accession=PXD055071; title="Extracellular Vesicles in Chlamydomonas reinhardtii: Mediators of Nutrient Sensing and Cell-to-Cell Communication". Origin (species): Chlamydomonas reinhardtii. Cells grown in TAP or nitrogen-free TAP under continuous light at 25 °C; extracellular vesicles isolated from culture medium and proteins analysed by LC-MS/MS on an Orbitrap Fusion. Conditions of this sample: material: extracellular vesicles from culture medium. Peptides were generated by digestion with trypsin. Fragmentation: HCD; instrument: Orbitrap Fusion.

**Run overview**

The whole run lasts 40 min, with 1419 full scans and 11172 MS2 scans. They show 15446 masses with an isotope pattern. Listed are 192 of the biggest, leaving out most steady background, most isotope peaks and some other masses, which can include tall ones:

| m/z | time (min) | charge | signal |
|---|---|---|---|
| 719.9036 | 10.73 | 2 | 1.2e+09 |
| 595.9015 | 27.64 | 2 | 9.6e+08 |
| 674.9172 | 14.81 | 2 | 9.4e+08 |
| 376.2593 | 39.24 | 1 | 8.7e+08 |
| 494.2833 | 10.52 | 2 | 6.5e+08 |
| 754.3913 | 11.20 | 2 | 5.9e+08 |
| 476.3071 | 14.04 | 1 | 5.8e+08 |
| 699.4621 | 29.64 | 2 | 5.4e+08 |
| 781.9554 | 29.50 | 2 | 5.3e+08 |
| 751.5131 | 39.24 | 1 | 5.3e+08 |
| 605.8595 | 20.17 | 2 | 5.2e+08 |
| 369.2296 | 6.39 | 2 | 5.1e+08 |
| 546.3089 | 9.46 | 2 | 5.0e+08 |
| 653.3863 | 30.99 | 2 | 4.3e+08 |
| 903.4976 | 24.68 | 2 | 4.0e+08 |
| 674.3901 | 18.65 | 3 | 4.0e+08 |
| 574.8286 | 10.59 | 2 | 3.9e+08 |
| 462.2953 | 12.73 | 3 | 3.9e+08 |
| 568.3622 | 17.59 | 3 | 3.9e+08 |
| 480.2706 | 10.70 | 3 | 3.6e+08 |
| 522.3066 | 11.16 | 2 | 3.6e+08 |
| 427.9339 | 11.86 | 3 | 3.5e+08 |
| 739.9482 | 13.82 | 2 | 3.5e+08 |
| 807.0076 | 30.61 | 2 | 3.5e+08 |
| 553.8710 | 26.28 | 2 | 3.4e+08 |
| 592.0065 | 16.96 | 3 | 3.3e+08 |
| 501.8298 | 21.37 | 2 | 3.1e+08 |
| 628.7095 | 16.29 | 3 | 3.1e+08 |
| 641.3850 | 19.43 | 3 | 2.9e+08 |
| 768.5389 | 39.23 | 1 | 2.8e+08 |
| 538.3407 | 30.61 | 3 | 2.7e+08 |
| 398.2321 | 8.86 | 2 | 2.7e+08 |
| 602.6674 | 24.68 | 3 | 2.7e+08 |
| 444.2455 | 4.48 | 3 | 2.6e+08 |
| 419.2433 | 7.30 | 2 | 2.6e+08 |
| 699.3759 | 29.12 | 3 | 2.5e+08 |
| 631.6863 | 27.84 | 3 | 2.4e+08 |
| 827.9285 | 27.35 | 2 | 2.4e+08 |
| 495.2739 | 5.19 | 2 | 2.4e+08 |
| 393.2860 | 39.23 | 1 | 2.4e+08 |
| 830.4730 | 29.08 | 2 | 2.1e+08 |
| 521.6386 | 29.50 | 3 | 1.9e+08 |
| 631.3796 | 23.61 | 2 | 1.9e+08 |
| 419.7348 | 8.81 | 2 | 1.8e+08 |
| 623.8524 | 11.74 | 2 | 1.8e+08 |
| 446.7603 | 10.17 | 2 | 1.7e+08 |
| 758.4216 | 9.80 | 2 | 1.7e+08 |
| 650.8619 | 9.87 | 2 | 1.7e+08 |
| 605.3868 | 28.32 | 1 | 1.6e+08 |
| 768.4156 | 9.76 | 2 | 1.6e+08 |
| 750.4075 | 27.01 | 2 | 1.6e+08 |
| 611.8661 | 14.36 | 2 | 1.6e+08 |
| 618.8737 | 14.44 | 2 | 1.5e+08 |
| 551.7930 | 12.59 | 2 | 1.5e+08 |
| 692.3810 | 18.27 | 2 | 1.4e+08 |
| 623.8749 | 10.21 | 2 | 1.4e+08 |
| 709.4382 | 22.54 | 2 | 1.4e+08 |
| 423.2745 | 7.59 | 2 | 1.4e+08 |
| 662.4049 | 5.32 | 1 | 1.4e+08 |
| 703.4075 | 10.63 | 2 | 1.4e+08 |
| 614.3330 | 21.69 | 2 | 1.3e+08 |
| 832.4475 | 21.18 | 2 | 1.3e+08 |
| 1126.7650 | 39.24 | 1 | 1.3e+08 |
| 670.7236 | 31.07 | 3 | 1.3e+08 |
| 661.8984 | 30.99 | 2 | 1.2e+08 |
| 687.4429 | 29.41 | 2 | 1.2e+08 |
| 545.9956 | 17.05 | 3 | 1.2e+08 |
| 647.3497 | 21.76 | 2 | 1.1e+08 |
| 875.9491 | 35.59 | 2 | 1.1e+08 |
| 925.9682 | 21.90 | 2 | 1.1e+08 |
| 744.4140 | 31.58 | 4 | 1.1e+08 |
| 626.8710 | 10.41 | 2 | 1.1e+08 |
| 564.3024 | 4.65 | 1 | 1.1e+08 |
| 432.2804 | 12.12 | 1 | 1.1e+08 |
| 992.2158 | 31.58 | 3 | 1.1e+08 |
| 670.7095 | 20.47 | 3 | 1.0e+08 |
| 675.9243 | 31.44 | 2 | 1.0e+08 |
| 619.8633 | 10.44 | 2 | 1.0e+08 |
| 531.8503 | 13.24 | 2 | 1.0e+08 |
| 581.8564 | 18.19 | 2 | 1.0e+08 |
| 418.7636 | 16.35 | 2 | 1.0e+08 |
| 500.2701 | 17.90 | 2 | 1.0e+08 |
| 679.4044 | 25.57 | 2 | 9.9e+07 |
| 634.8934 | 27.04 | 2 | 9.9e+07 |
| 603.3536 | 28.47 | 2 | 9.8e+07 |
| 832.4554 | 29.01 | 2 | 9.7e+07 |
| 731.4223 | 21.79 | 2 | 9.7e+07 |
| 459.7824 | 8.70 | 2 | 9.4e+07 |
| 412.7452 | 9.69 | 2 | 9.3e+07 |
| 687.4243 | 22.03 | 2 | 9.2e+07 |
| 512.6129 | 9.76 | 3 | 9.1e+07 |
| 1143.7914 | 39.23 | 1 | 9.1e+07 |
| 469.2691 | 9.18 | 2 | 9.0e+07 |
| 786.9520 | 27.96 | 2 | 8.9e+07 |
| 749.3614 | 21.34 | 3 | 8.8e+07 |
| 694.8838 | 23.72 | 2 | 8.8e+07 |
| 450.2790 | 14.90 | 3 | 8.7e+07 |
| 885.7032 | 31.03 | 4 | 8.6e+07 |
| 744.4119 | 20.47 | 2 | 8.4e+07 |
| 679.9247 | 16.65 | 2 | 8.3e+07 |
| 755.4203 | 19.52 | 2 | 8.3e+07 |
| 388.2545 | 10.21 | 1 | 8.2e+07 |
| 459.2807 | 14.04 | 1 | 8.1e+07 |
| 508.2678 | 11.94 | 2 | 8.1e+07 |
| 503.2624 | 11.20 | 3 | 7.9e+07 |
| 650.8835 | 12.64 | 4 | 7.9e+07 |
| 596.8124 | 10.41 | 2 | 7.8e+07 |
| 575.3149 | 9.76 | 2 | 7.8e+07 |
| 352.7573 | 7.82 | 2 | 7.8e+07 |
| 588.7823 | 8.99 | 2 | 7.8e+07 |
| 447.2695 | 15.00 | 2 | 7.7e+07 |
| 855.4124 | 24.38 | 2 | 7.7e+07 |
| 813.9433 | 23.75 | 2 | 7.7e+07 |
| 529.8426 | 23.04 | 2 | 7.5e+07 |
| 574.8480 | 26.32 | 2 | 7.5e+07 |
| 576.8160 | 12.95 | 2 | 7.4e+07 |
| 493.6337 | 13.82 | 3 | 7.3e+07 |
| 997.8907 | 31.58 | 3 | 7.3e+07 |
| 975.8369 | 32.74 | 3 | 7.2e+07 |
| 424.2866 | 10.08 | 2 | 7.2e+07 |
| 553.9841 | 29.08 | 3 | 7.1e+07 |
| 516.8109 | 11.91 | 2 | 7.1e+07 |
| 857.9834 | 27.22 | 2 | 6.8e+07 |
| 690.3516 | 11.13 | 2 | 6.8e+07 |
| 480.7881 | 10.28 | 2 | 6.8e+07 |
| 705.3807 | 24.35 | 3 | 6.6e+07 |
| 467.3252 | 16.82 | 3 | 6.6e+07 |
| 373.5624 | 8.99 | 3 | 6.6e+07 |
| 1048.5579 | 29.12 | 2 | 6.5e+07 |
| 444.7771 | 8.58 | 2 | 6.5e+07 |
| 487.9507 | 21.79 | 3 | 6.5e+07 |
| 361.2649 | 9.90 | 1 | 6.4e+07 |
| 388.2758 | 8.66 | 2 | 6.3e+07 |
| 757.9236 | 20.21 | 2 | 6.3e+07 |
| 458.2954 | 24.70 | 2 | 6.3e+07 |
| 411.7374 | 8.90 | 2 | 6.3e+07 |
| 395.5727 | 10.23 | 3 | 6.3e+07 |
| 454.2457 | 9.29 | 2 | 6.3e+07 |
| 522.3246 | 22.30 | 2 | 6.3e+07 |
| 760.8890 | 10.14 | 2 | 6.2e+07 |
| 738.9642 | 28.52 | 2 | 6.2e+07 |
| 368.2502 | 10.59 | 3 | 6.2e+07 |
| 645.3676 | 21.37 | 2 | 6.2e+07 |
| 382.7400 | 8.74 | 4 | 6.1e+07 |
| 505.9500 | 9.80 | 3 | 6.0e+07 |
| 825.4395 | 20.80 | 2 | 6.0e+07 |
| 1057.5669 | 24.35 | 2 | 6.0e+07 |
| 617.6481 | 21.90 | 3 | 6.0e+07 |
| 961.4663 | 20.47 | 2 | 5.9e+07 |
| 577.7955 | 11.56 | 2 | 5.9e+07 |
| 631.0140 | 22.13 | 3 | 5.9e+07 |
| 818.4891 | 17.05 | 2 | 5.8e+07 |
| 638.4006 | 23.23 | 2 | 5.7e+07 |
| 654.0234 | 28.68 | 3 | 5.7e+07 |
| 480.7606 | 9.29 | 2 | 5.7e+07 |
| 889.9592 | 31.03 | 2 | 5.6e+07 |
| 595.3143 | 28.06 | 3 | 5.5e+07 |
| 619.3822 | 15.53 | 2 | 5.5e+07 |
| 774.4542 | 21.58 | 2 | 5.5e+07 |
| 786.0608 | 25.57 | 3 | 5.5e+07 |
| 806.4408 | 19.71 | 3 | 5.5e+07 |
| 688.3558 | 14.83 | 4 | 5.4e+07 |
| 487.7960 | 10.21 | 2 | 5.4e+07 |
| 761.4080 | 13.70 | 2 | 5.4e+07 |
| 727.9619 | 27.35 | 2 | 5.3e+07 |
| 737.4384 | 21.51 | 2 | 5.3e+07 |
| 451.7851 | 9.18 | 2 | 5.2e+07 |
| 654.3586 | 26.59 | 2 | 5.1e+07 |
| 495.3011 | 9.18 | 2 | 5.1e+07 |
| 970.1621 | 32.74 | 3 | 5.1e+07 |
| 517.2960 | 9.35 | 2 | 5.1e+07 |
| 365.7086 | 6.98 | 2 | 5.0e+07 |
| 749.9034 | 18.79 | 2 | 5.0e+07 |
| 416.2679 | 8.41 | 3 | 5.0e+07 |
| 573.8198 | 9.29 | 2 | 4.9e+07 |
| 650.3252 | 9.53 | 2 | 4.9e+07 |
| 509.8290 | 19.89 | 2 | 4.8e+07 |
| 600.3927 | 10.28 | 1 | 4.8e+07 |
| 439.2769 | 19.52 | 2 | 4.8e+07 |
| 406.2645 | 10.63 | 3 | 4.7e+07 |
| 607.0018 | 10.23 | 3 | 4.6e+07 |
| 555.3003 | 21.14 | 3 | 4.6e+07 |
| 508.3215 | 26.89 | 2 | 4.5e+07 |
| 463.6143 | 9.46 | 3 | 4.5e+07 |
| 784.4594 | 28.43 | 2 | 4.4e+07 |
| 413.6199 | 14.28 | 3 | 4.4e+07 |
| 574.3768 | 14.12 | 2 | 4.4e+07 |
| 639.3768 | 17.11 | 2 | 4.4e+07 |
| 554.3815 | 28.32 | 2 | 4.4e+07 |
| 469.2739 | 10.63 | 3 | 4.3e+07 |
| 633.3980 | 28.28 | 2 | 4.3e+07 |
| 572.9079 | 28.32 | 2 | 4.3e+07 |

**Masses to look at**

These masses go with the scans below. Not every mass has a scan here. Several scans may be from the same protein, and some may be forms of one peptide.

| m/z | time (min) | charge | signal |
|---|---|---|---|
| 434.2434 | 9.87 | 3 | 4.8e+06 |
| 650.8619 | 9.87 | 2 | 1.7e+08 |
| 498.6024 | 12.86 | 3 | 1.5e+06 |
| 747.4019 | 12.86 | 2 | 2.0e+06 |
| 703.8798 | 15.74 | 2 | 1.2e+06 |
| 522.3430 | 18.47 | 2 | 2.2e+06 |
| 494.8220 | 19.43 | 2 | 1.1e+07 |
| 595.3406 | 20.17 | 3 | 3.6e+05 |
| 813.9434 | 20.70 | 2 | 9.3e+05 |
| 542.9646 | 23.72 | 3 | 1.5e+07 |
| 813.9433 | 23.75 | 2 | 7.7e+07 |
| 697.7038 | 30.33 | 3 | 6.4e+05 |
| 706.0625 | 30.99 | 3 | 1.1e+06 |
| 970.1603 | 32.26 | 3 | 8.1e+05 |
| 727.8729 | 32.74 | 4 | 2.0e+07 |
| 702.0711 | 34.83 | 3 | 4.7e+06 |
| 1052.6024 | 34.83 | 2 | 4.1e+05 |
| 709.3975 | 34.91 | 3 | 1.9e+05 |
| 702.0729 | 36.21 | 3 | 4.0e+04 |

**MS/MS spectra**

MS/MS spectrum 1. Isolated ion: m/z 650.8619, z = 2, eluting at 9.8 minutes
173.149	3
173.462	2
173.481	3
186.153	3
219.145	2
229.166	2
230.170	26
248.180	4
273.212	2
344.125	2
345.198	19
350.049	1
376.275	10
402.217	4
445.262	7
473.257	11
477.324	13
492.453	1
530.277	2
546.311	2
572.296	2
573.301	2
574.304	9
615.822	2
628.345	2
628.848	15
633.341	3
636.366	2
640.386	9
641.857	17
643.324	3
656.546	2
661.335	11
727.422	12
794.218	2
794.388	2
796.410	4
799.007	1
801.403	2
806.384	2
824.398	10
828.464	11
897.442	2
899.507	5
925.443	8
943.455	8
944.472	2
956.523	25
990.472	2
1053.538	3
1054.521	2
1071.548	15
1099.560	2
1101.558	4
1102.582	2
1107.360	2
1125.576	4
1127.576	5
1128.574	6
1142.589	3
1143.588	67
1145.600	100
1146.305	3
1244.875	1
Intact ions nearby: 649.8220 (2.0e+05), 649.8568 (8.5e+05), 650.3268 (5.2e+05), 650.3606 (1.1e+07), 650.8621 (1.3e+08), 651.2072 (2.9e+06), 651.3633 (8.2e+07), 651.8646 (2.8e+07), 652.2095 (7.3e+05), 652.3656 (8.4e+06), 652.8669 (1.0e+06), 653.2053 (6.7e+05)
Top candidate: (tmt)-N(deam)GATSYTK(tmt)
Conf.: 99%
Peak assignments: 230.170 cleaved tag, 345.198 b_1, 376.275 y_1, 402.217 b_2, 445.262 a_3, 473.257 b_3, 477.324 y_2, 546.311 a_4, 574.304 b_4, 633.341 a_5, 640.386 y_3, 641.857 p-H2O(2+), 643.324 b_5-H2O, 661.335 b_5, 727.422 y_4, 806.384 b_6-H2O, 824.398 b_6, 828.464 y_5, 899.507 y_6, 925.443 b_7, 956.523 y_7

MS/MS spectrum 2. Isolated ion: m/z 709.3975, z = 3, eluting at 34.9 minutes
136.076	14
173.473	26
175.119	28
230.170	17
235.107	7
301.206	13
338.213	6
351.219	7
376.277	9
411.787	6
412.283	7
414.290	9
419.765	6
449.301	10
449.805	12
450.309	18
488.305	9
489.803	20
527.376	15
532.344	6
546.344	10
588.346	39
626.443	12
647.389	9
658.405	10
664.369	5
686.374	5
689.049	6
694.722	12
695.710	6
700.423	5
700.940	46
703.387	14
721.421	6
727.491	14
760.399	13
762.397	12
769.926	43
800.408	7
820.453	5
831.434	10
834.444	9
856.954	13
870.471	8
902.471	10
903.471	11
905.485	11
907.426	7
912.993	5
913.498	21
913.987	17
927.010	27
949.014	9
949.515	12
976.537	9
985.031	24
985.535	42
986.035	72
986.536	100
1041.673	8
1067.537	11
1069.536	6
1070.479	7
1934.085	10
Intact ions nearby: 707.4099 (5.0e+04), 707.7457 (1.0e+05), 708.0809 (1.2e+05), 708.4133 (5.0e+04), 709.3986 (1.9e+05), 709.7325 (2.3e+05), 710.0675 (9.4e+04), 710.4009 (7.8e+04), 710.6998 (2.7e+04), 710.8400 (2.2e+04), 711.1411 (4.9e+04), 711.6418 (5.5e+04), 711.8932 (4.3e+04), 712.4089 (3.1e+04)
Top candidate: no reliable match

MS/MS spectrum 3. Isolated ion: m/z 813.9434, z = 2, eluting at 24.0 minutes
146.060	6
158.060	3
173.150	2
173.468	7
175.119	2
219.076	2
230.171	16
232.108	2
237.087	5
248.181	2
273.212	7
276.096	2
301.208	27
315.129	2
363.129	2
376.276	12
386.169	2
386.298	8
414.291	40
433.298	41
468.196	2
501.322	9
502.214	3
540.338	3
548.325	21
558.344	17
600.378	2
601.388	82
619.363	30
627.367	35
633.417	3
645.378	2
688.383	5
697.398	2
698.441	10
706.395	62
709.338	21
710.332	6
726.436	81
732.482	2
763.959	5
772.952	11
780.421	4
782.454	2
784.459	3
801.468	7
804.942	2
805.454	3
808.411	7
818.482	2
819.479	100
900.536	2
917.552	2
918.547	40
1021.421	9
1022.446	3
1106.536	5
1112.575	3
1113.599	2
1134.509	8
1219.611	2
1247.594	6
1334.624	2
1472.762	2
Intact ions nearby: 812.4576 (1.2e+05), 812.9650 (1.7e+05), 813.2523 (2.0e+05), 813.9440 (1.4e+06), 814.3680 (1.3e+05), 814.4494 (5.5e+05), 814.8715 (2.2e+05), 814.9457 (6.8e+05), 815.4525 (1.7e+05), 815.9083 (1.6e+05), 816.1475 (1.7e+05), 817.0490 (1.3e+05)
Top candidate: (tmt)-AISGC(triox)VLSADGK(tmt)
Conf.: 90%
Peak assignments: 230.171 cleaved tag, 273.212 a_1, 301.208 b_1, 376.276 y_1, 386.298 a_2, 414.291 b_2, 433.298 y_2, 501.322 b_3, 540.338 b_4-H2O, 548.325 y_3, 558.344 b_4, 619.363 y_4, 688.383 y_5-H2O, 706.395 y_5, 709.338 b_5, 801.468 y_6-H2O, 804.942 p-H2O(2+), 808.411 b_6, 819.479 y_6, 900.536 y_7-H2O, 918.547 y_7

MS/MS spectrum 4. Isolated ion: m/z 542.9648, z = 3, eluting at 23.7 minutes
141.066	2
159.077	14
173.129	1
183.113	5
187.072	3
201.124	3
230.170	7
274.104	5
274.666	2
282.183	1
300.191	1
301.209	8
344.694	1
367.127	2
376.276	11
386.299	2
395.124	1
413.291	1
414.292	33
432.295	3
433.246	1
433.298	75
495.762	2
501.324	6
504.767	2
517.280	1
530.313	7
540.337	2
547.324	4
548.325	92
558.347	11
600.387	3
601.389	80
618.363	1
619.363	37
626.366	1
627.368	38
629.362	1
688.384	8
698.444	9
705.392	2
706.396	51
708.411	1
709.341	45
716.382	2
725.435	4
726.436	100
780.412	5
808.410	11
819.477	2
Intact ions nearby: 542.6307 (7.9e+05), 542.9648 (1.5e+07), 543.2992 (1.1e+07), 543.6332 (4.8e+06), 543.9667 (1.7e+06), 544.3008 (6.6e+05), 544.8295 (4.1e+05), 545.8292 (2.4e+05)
Same neutral mass as scan 3, at another charge and at about the same time. Shared peaks include scan 3's b_5, b_6, y_1, y_2, y_3, y_4, y_5 and y_6.
Top candidate: (tmt)-AISGC(triox)VLSADGK(tmt)
Conf.: 90%
Peak assignments: 141.066 internal-SA-H2O, 159.077 internal-SA, 173.129 internal-IS-CO, 183.113 internal-IS-H2O, 187.072 internal-AD, 201.124 internal-IS, 230.170 cleaved tag, 274.104 internal-SAD, 274.666 y_3(2+), 282.183 internal-VLS-H2O, 300.191 internal-VLS, 301.209 b_1, 344.694 y_5-H2O(2+), 376.276 y_1, 386.299 a_2, 395.124 internal-SGC(triox)V, 414.292 b_2, 433.298 y_2, 501.324 b_3, 530.313 y_3-H2O, 540.337 b_4-H2O, 548.325 y_3, 558.347 b_4, 619.363 y_4, 688.384 y_5-H2O, 706.396 y_5, 709.341 b_5, 780.412 a_6, 808.410 b_6, 819.477 y_6

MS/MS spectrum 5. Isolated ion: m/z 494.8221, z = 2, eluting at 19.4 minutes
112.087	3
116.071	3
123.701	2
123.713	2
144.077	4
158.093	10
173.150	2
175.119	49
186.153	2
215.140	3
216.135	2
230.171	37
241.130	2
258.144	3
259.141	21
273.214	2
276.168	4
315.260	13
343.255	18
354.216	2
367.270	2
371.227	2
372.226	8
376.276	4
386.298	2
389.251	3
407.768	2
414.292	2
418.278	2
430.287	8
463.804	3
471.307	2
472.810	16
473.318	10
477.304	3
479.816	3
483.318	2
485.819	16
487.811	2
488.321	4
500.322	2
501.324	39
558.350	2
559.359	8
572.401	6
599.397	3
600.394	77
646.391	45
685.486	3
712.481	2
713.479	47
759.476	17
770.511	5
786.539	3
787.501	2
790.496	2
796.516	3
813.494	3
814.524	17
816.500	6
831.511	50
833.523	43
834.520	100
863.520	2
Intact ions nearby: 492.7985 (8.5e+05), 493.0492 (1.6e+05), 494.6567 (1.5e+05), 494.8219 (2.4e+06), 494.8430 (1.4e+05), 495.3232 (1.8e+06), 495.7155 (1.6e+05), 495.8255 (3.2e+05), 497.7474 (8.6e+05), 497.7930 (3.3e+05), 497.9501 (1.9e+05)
Top candidate: (tmt)-ISAVLTR
Conf.: 99%
Peak assignments: 112.087 imm R-NH3, 158.093 y_1-NH3, 175.119 y_1, 215.140 internal-LT, 230.171 cleaved tag, 258.144 internal-SAV, 259.141 y_2-NH3, 276.168 y_2, 315.260 a_1, 343.255 b_1, 371.227 internal-SAVL, 372.226 y_3-NH3, 389.251 y_3, 430.287 b_2, 483.318 b_3-H2O, 485.819 p-H2O(2+), 488.321 y_4, 501.324 b_3, 559.359 y_5, 572.401 a_4, 600.394 b_4, 646.391 y_6, 685.486 a_5, 713.479 b_5, 796.516 b_6-H2O, 814.524 b_6

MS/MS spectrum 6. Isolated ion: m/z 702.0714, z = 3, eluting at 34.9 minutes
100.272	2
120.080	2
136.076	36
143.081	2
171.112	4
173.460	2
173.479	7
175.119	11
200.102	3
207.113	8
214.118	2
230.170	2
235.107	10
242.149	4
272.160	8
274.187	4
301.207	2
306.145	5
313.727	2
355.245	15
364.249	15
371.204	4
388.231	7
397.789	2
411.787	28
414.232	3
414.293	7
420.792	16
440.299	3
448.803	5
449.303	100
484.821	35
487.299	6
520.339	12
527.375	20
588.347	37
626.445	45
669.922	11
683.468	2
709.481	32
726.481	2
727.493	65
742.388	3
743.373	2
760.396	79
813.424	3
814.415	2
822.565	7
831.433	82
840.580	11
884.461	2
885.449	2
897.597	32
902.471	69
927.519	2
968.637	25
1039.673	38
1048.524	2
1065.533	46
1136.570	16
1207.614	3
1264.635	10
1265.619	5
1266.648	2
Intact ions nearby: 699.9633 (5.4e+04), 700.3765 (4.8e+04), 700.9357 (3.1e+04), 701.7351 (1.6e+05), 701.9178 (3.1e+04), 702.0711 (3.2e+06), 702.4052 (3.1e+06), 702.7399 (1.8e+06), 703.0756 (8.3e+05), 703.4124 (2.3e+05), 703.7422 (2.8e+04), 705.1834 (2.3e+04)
Top candidate: (tmt)-ALLVTLGAAYAAGDTVNVR
Conf.: 99%
Peak assignments: 136.076 imm Y, 143.081 internal-AA, 171.112 internal-LG, 175.119 y_1, 200.102 internal-GAA, 207.113 internal-AY-CO, 214.118 internal-VN, 230.170 cleaved tag, 235.107 internal-AY, 242.149 internal-LGA, 272.160 internal-TLG, 274.187 y_2, 301.207 b_1, 306.145 internal-AAY, 371.204 y_3-NH3, 388.231 y_3, 414.232 internal-TVNV, 414.293 b_2, 487.299 y_4, 527.375 b_3, 588.347 y_5, 626.445 b_4, 709.481 b_5-H2O, 727.493 b_5, 742.388 y_7-H2O, 743.373 y_7-NH3, 760.396 y_7, 813.424 y_8-H2O, 822.565 b_6-H2O, 831.433 y_8, 840.580 b_6, 884.461 y_9-H2O, 885.449 y_9-NH3, 897.597 b_7, 902.471 y_9, 968.637 b_8, 1039.673 b_9, 1065.533 y_10, 1136.570 y_11, 1207.614 y_12, 1264.635 y_13

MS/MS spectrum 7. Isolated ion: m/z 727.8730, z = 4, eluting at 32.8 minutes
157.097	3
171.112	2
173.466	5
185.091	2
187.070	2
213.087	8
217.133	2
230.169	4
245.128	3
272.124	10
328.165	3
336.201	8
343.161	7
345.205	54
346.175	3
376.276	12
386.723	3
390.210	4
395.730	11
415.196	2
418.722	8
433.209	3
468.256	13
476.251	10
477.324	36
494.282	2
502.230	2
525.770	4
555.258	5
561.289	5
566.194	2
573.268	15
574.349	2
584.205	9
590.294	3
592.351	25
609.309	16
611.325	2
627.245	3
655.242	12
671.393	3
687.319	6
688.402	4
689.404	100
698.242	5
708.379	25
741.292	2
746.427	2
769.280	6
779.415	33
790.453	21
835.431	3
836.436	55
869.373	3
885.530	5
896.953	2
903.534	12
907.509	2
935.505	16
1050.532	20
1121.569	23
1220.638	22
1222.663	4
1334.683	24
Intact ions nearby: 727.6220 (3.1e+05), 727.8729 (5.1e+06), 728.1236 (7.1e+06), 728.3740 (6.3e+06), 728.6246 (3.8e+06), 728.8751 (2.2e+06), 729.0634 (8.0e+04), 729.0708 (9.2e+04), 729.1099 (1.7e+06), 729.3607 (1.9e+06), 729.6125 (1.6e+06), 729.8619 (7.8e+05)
Top candidate: (tmt)-ASRQASGGAGGAAAPTASSWGAVVVSTM(ox)R via the M+2 peak
Conf.: 25%
Runners-up: none of these (75%)
Peak assignments: 346.175 y_6-NH3(2+), 468.256 y_9(2+), 561.289 y_10(2+), 609.309 y_5, 708.379 y_6, 935.505 y_9, 1050.532 b_22(2+), 1121.569 y_10

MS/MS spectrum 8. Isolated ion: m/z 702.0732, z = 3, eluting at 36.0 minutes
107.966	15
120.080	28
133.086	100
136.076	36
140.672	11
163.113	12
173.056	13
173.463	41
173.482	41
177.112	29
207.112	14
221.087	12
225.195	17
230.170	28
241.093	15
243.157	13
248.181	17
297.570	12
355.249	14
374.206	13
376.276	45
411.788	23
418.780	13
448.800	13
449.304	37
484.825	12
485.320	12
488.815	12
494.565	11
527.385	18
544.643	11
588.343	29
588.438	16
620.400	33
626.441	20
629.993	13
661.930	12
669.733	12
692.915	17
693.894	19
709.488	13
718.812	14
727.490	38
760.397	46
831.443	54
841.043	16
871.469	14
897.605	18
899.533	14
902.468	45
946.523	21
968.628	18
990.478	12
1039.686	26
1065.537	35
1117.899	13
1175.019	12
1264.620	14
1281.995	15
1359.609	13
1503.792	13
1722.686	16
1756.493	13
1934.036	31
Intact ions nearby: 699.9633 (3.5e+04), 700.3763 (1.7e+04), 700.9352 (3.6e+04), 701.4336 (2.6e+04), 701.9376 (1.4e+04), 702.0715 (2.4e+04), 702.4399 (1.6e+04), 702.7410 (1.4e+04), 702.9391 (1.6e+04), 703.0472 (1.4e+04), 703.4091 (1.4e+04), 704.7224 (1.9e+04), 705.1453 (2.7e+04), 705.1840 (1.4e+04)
Same precursor as scan 6. The peaks in common include scan 6's b_8, b_9, y_5, y_7, y_8, y_9, y_10 and y_13.
Top candidate: (tmt)-ALLVTLGAAYAAGDTVNVR
Conf.: 99%
Peak assignments: 136.076 imm Y, 230.170 cleaved tag, 527.385 b_3, 588.343 y_5, 626.441 b_4, 709.488 b_5-H2O, 727.490 b_5, 760.397 y_7, 831.443 y_8, 897.605 b_7, 902.468 y_9, 968.628 b_8, 1039.686 b_9, 1065.537 y_10, 1264.620 y_13

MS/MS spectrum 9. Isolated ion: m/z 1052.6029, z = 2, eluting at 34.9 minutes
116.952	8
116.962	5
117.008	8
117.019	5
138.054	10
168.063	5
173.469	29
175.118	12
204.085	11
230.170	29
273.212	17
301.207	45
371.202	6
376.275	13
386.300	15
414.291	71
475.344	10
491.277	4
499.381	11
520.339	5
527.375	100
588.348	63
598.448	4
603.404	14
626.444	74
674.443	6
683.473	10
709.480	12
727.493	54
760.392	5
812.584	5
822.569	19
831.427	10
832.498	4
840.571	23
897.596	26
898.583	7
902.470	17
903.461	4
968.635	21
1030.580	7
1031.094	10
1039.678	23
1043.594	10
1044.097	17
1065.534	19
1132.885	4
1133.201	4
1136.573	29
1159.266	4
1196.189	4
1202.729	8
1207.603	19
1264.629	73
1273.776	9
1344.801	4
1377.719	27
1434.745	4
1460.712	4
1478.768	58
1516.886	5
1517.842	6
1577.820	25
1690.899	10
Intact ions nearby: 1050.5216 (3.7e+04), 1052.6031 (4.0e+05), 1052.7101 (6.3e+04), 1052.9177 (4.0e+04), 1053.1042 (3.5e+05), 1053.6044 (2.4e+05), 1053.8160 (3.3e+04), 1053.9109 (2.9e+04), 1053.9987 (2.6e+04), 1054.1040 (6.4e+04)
The same neutral mass as scan 6, in a different charge state and at about the same time. The peaks in common include that scan's y_5, y_7, y_8, y_9, y_10, y_11, y_12 and y_13.
Top candidate: (tmt)-ALLVTLGAAYAAGDTVNVR
Conf.: 99%
Peak assignments: 175.118 y_1, 230.170 cleaved tag, 273.212 a_1, 301.207 b_1, 371.202 y_3-NH3, 386.300 a_2, 414.291 b_2, 499.381 a_3, 527.375 b_3, 588.348 y_5, 598.448 a_4, 626.444 b_4, 709.480 b_5-H2O, 727.493 b_5, 760.392 y_7, 812.584 a_6, 822.569 b_6-H2O, 831.427 y_8, 840.571 b_6, 897.596 b_7, 902.470 y_9, 968.635 b_8, 1039.678 b_9, 1043.594 p-H2O(2+), 1044.097 p-NH3(2+), 1065.534 y_10, 1136.573 y_11, 1202.729 b_10, 1207.603 y_12, 1264.629 y_13, 1273.776 b_11, 1344.801 b_12, 1377.719 y_14, 1478.768 y_15, 1516.886 b_14, 1577.820 y_16, 1690.899 y_17

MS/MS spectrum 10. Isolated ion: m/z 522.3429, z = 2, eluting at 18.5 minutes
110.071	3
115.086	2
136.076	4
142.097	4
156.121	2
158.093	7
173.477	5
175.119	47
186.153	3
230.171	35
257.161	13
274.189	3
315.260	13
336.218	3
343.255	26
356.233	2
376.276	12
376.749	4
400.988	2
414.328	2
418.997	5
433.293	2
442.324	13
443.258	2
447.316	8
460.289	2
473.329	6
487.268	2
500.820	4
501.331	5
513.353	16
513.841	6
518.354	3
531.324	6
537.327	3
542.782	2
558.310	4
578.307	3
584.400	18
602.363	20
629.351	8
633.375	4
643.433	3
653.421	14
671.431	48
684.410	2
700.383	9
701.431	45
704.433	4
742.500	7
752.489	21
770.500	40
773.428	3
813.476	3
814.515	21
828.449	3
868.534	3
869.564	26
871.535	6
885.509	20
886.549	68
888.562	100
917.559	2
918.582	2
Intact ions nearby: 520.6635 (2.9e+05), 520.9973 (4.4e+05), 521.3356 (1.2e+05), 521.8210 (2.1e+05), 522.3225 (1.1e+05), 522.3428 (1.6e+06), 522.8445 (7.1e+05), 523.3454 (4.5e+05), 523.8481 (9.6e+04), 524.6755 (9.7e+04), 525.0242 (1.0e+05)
Top candidate: (tmt)-LVAASVVR
Conf.: 99%
Peak assignments: 158.093 y_1-NH3, 175.119 y_1, 230.171 cleaved tag, 257.161 y_2-NH3, 274.189 y_2, 315.260 a_1, 343.255 b_1, 356.233 y_3-NH3, 414.328 a_2, 442.324 b_2, 443.258 y_4-NH3, 460.289 y_4, 531.324 y_5, 584.400 b_4, 602.363 y_6, 643.433 a_5, 653.421 b_5-H2O, 671.431 b_5, 684.410 y_7-NH3, 701.431 y_7, 742.500 a_6, 752.489 b_6-H2O, 770.500 b_6, 869.564 b_7

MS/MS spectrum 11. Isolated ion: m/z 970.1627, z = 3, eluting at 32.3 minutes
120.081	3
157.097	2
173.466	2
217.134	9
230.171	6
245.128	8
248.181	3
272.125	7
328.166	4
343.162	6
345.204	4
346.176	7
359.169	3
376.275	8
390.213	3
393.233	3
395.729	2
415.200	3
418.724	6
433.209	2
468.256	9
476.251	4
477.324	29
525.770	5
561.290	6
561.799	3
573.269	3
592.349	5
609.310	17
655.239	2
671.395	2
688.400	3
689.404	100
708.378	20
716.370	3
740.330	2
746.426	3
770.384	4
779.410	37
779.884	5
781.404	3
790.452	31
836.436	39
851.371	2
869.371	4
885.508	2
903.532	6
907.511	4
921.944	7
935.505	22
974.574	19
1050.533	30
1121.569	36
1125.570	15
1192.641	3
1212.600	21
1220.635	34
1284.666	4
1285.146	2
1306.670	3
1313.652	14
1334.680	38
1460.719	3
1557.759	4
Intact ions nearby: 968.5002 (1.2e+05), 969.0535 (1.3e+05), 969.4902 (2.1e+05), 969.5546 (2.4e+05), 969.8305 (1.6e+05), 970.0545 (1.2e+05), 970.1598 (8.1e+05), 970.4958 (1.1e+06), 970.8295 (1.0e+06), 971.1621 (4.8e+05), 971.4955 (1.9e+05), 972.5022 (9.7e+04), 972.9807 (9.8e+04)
Top candidate: (tmt)-ASRQASGGAGGAAAPTASSWGAVVVSTM(ox)R via the M+2 peak
Conf.: 35%
Runners-up: none of these (65%)
Peak assignments: 230.171 cleaved tag, 346.176 y_6-NH3(2+), 468.256 y_9(2+), 561.290 y_10(2+), 609.310 y_5, 708.378 y_6, 935.505 y_9, 1050.533 b_22(2+), 1284.666 b_27-NH3(2+)

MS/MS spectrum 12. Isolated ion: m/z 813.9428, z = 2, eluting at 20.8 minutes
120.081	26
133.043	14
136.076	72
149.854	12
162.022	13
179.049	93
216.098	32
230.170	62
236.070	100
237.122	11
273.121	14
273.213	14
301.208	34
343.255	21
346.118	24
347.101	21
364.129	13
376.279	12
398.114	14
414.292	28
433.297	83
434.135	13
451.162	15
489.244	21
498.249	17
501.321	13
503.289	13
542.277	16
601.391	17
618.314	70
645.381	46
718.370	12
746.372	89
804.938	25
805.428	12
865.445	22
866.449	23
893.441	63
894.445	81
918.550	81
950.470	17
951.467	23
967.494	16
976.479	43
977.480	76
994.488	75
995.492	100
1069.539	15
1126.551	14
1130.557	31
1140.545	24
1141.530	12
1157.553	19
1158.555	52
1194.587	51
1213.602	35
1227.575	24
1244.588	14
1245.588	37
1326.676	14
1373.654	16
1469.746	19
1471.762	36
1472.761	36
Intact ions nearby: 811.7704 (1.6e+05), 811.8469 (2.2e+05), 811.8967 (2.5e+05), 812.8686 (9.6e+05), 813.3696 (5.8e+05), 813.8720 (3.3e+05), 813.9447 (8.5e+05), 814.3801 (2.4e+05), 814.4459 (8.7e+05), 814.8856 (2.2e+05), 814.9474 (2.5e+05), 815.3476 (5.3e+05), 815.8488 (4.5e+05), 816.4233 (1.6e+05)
The same precursor as scan 3, but 3 min earlier. Shared peaks include scan 3's b_1, b_2, b_3, y_1, y_2 and y_7.
Top candidate: (tmt)-AISGC(triox)VLSADGK(tmt)
Conf.: 85%
Runners-up: none of these (15%)
Peak assignments: 230.170 cleaved tag, 273.213 a_1, 301.208 b_1, 376.279 y_1, 414.292 b_2, 433.297 y_2, 501.321 b_3, 804.938 p-H2O(2+), 805.428 p-NH3(2+), 918.550 y_7, 1069.539 y_8, 1126.551 y_9, 1194.587 b_10, 1213.602 y_10, 1326.676 y_11

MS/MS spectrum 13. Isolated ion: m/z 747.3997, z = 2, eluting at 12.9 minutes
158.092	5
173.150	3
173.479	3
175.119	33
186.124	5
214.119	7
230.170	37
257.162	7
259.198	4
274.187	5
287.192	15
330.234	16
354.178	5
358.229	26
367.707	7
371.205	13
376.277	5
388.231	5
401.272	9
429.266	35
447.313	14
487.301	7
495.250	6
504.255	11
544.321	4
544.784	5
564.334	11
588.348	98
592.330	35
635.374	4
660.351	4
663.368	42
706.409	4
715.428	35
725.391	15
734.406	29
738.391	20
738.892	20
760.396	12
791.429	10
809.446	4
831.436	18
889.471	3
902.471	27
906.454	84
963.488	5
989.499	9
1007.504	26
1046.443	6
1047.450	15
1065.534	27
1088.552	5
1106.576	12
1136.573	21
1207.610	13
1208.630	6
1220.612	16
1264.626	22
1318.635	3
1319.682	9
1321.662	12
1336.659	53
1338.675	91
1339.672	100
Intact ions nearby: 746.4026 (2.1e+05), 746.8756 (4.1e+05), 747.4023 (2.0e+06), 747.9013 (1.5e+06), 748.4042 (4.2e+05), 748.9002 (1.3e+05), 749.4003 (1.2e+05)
Against scan 9, the neutral mass is about 610.41 Da lighter. Shared peaks include scan 9's y_1, y_5, y_7, y_8, y_9, y_10, y_11 and y_12. Shifted by that mass: that scan's b_7 to 287.192 (b_1 here), b_8 to 358.229 (b_2 here), b_9 to 429.266 (b_3 here), b_10 to 592.330 (b_4 here), b_11 to 663.368 (b_5 here).
Top candidate: (tmt)-GAAYAAGDTVNVR
Conf.: 99%
Peak assignments: 158.092 y_1-NH3, 175.119 y_1, 186.124 internal-VN-CO, 214.119 internal-VN, 230.170 cleaved tag, 257.162 y_2-NH3, 259.198 a_1, 274.187 y_2, 287.192 b_1, 330.234 a_2, 358.229 b_2, 371.205 y_3-NH3, 388.231 y_3, 401.272 a_3, 429.266 b_3, 487.301 y_4, 564.334 a_4, 588.348 y_5, 592.330 b_4, 635.374 a_5, 663.368 b_5, 706.409 a_6, 734.406 b_6, 738.391 p-H2O(2+), 738.892 p-NH3(2+), 760.396 y_7, 791.429 b_7, 831.436 y_8, 902.471 y_9, 906.454 b_8, 989.499 b_9-H2O, 1007.504 b_9, 1065.534 y_10, 1088.552 b_10-H2O, 1106.576 b_10, 1136.573 y_11, 1207.610 y_12, 1220.612 b_11, 1319.682 b_12

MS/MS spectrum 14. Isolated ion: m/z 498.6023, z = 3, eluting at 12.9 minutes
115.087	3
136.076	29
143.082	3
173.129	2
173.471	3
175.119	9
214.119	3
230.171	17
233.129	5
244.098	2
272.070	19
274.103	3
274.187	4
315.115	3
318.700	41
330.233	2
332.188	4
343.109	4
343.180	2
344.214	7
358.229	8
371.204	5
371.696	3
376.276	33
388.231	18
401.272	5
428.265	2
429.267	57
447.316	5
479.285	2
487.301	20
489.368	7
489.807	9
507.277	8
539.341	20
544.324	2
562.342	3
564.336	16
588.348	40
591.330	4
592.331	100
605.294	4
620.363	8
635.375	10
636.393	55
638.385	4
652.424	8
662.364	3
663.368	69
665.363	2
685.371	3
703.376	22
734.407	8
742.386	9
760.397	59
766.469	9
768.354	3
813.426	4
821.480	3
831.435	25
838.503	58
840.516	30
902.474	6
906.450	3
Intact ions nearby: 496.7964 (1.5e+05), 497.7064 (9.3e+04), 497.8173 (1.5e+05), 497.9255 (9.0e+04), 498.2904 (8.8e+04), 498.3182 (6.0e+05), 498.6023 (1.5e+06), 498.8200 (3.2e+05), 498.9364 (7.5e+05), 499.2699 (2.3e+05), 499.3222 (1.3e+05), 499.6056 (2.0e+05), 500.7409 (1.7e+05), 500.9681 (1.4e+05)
Same neutral mass as scan 13, at another charge and at about the same time. The peaks in common include that scan's y_1, y_2, y_3, y_4, y_5, y_7, y_8 and y_9.
Top candidate: (tmt)-GAAYAAGDTVNVR
Conf.: 99%
Peak assignments: 115.087 internal-AA-CO, 136.076 imm Y, 143.082 internal-AA, 175.119 y_1, 214.119 internal-VN, 230.171 cleaved tag, 274.103 internal-GDT, 274.187 y_2, 330.233 a_2, 358.229 b_2, 371.204 y_3-NH3, 371.696 y_7-H2O(2+), 388.231 y_3, 401.272 a_3, 429.267 b_3, 487.301 y_4, 564.336 a_4, 588.348 y_5, 592.331 b_4, 635.375 a_5, 663.368 b_5, 685.371 y_6-H2O, 703.376 y_6, 734.407 b_6, 742.386 y_7-H2O, 760.397 y_7, 813.426 y_8-H2O, 831.435 y_8, 902.474 y_9, 906.450 b_8

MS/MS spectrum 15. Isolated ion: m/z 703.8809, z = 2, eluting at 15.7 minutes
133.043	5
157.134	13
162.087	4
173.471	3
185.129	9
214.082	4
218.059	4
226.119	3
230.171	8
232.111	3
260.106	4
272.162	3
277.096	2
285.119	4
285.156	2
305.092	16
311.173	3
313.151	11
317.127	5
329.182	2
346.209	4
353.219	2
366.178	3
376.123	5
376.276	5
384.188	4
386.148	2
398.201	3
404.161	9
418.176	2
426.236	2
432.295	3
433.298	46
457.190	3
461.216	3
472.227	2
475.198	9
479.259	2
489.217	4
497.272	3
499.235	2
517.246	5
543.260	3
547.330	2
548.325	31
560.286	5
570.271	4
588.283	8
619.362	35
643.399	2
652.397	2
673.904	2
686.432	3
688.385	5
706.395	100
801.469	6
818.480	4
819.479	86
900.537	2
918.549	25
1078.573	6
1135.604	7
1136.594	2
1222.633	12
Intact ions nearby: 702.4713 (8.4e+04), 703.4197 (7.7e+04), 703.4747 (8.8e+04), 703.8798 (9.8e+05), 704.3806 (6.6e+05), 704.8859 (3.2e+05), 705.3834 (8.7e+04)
Relative to scan 12, this peptide measures about 220.12 Da lighter. Recurring here: scan 12's y_1, y_2 and y_7.
Top candidate: AISGC(cam)VLSADGK(tmt)
Conf.: 99%
Peak assignments: 133.043 imm C(cam), 157.134 a_2, 185.129 b_2, 218.059 internal-GC(cam), 230.171 cleaved tag, 232.111 internal-C(cam)V-CO, 260.106 internal-C(cam)V, 272.162 b_3, 305.092 internal-SGC(cam), 311.173 b_4-H2O, 317.127 internal-GC(cam)V, 329.182 b_4, 376.276 y_1, 404.161 internal-SGC(cam)V, 418.176 internal-ISGC(cam), 433.298 y_2, 461.216 a_5, 489.217 b_5, 548.325 y_3, 560.286 a_6, 570.271 b_6-H2O, 588.283 b_6, 619.362 y_4, 688.385 y_5-H2O, 706.395 y_5, 801.469 y_6-H2O, 819.479 y_6, 900.537 y_7-H2O, 918.549 y_7, 1078.573 y_8, 1135.604 y_9, 1222.633 y_10

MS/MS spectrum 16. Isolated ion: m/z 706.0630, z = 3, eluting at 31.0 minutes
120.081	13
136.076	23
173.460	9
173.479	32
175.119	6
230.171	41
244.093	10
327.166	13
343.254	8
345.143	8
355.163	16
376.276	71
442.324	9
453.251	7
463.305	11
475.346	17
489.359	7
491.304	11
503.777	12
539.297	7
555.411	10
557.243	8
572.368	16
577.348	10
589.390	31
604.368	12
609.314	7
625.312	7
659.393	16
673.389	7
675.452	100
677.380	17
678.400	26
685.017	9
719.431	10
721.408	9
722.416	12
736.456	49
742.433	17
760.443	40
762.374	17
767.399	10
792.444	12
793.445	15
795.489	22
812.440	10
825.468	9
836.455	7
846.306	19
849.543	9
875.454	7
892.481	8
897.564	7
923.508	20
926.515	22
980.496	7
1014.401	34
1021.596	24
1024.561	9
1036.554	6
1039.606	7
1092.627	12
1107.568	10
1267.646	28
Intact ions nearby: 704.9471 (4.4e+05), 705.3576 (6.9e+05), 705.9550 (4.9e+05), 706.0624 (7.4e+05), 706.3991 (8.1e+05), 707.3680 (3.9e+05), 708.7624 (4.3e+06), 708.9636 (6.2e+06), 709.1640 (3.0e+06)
Top candidate: (tmt)-LASASTYTAGDIFNVK(tmt)
Conf.: 99%
Peak assignments: 120.081 imm F, 136.076 imm Y, 230.171 cleaved tag, 244.093 internal-AGD, 343.254 b_1, 345.143 internal-TAGD, 376.276 y_1, 475.346 y_2, 572.368 b_4, 589.390 y_3, 659.393 b_5, 719.431 y_4-NH3, 736.456 y_4, 742.433 b_6-H2O, 760.443 b_6, 849.543 y_5, 923.508 b_7, 1021.596 y_7, 1024.561 b_8, 1092.627 y_8, 1267.646 b_11

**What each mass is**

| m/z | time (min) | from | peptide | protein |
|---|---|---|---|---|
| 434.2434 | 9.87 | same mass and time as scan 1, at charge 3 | (tmt)-N(deam)GATSYTK(tmt) | Uncharacterized protein (A0A2K3DCH9) |
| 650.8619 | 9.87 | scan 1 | (tmt)-N(deam)GATSYTK(tmt) | Uncharacterized protein (A0A2K3DCH9) |
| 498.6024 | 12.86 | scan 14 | (tmt)-GAAYAAGDTVNVR | Uncharacterized protein (A0A2K3DCH9) |
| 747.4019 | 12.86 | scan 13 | (tmt)-GAAYAAGDTVNVR | Uncharacterized protein (A0A2K3DCH9) |
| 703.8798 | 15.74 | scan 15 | AISGC(cam)VLSADGK(tmt) | Uncharacterized protein (A0A2K3DCH9) |
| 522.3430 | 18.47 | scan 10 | (tmt)-LVAASVVR | Uncharacterized protein (A0A2K3DCH9) |
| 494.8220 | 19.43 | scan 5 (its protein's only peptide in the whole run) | (tmt)-ISAVLTR | BTB domain-containing protein (A0A2K3DX97) (rests on one peptide) |
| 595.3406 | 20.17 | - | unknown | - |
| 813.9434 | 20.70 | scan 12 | (tmt)-AISGC(triox)VLSADGK(tmt) | Uncharacterized protein (A0A2K3DCH9) |
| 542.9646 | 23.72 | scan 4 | (tmt)-AISGC(triox)VLSADGK(tmt) | Uncharacterized protein (A0A2K3DCH9) |
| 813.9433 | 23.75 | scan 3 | (tmt)-AISGC(triox)VLSADGK(tmt) | Uncharacterized protein (A0A2K3DCH9) |
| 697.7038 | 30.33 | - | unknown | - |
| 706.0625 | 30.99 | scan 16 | (tmt)-LASASTYTAGDIFNVK(tmt) | Uncharacterized protein (A0A2K3DCH9) |
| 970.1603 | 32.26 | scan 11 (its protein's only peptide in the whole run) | (tmt)-ASRQASGGAGGAAAPTASSWGAVVVSTM(ox)R via the M+2 peak (only a guess) | BTB domain-containing protein (A0A2K3DX97), if the peptide is right (rests on one peptide) |
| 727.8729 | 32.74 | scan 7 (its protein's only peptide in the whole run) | (tmt)-ASRQASGGAGGAAAPTASSWGAVVVSTM(ox)R via the M+2 peak (only a guess) | BTB domain-containing protein (A0A2K3DX97), if the peptide is right (rests on one peptide) |
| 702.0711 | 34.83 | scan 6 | (tmt)-ALLVTLGAAYAAGDTVNVR | Uncharacterized protein (A0A2K3DCH9) |
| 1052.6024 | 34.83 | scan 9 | (tmt)-ALLVTLGAAYAAGDTVNVR | Uncharacterized protein (A0A2K3DCH9) |
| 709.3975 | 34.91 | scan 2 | unknown | - |
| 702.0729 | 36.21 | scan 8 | (tmt)-ALLVTLGAAYAAGDTVNVR | Uncharacterized protein (A0A2K3DCH9) |

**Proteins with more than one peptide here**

- Scans 1, 3, 4, 6, 8, 9, 10, 12, 13, 14, 15 and 16: 6 peptides of Uncharacterized protein (CHLRE_09g392867v5, A0A2K3DCH9). These scans cover residues 67-74, 260-275, 304-311 and 345-375 of its 4389 residues.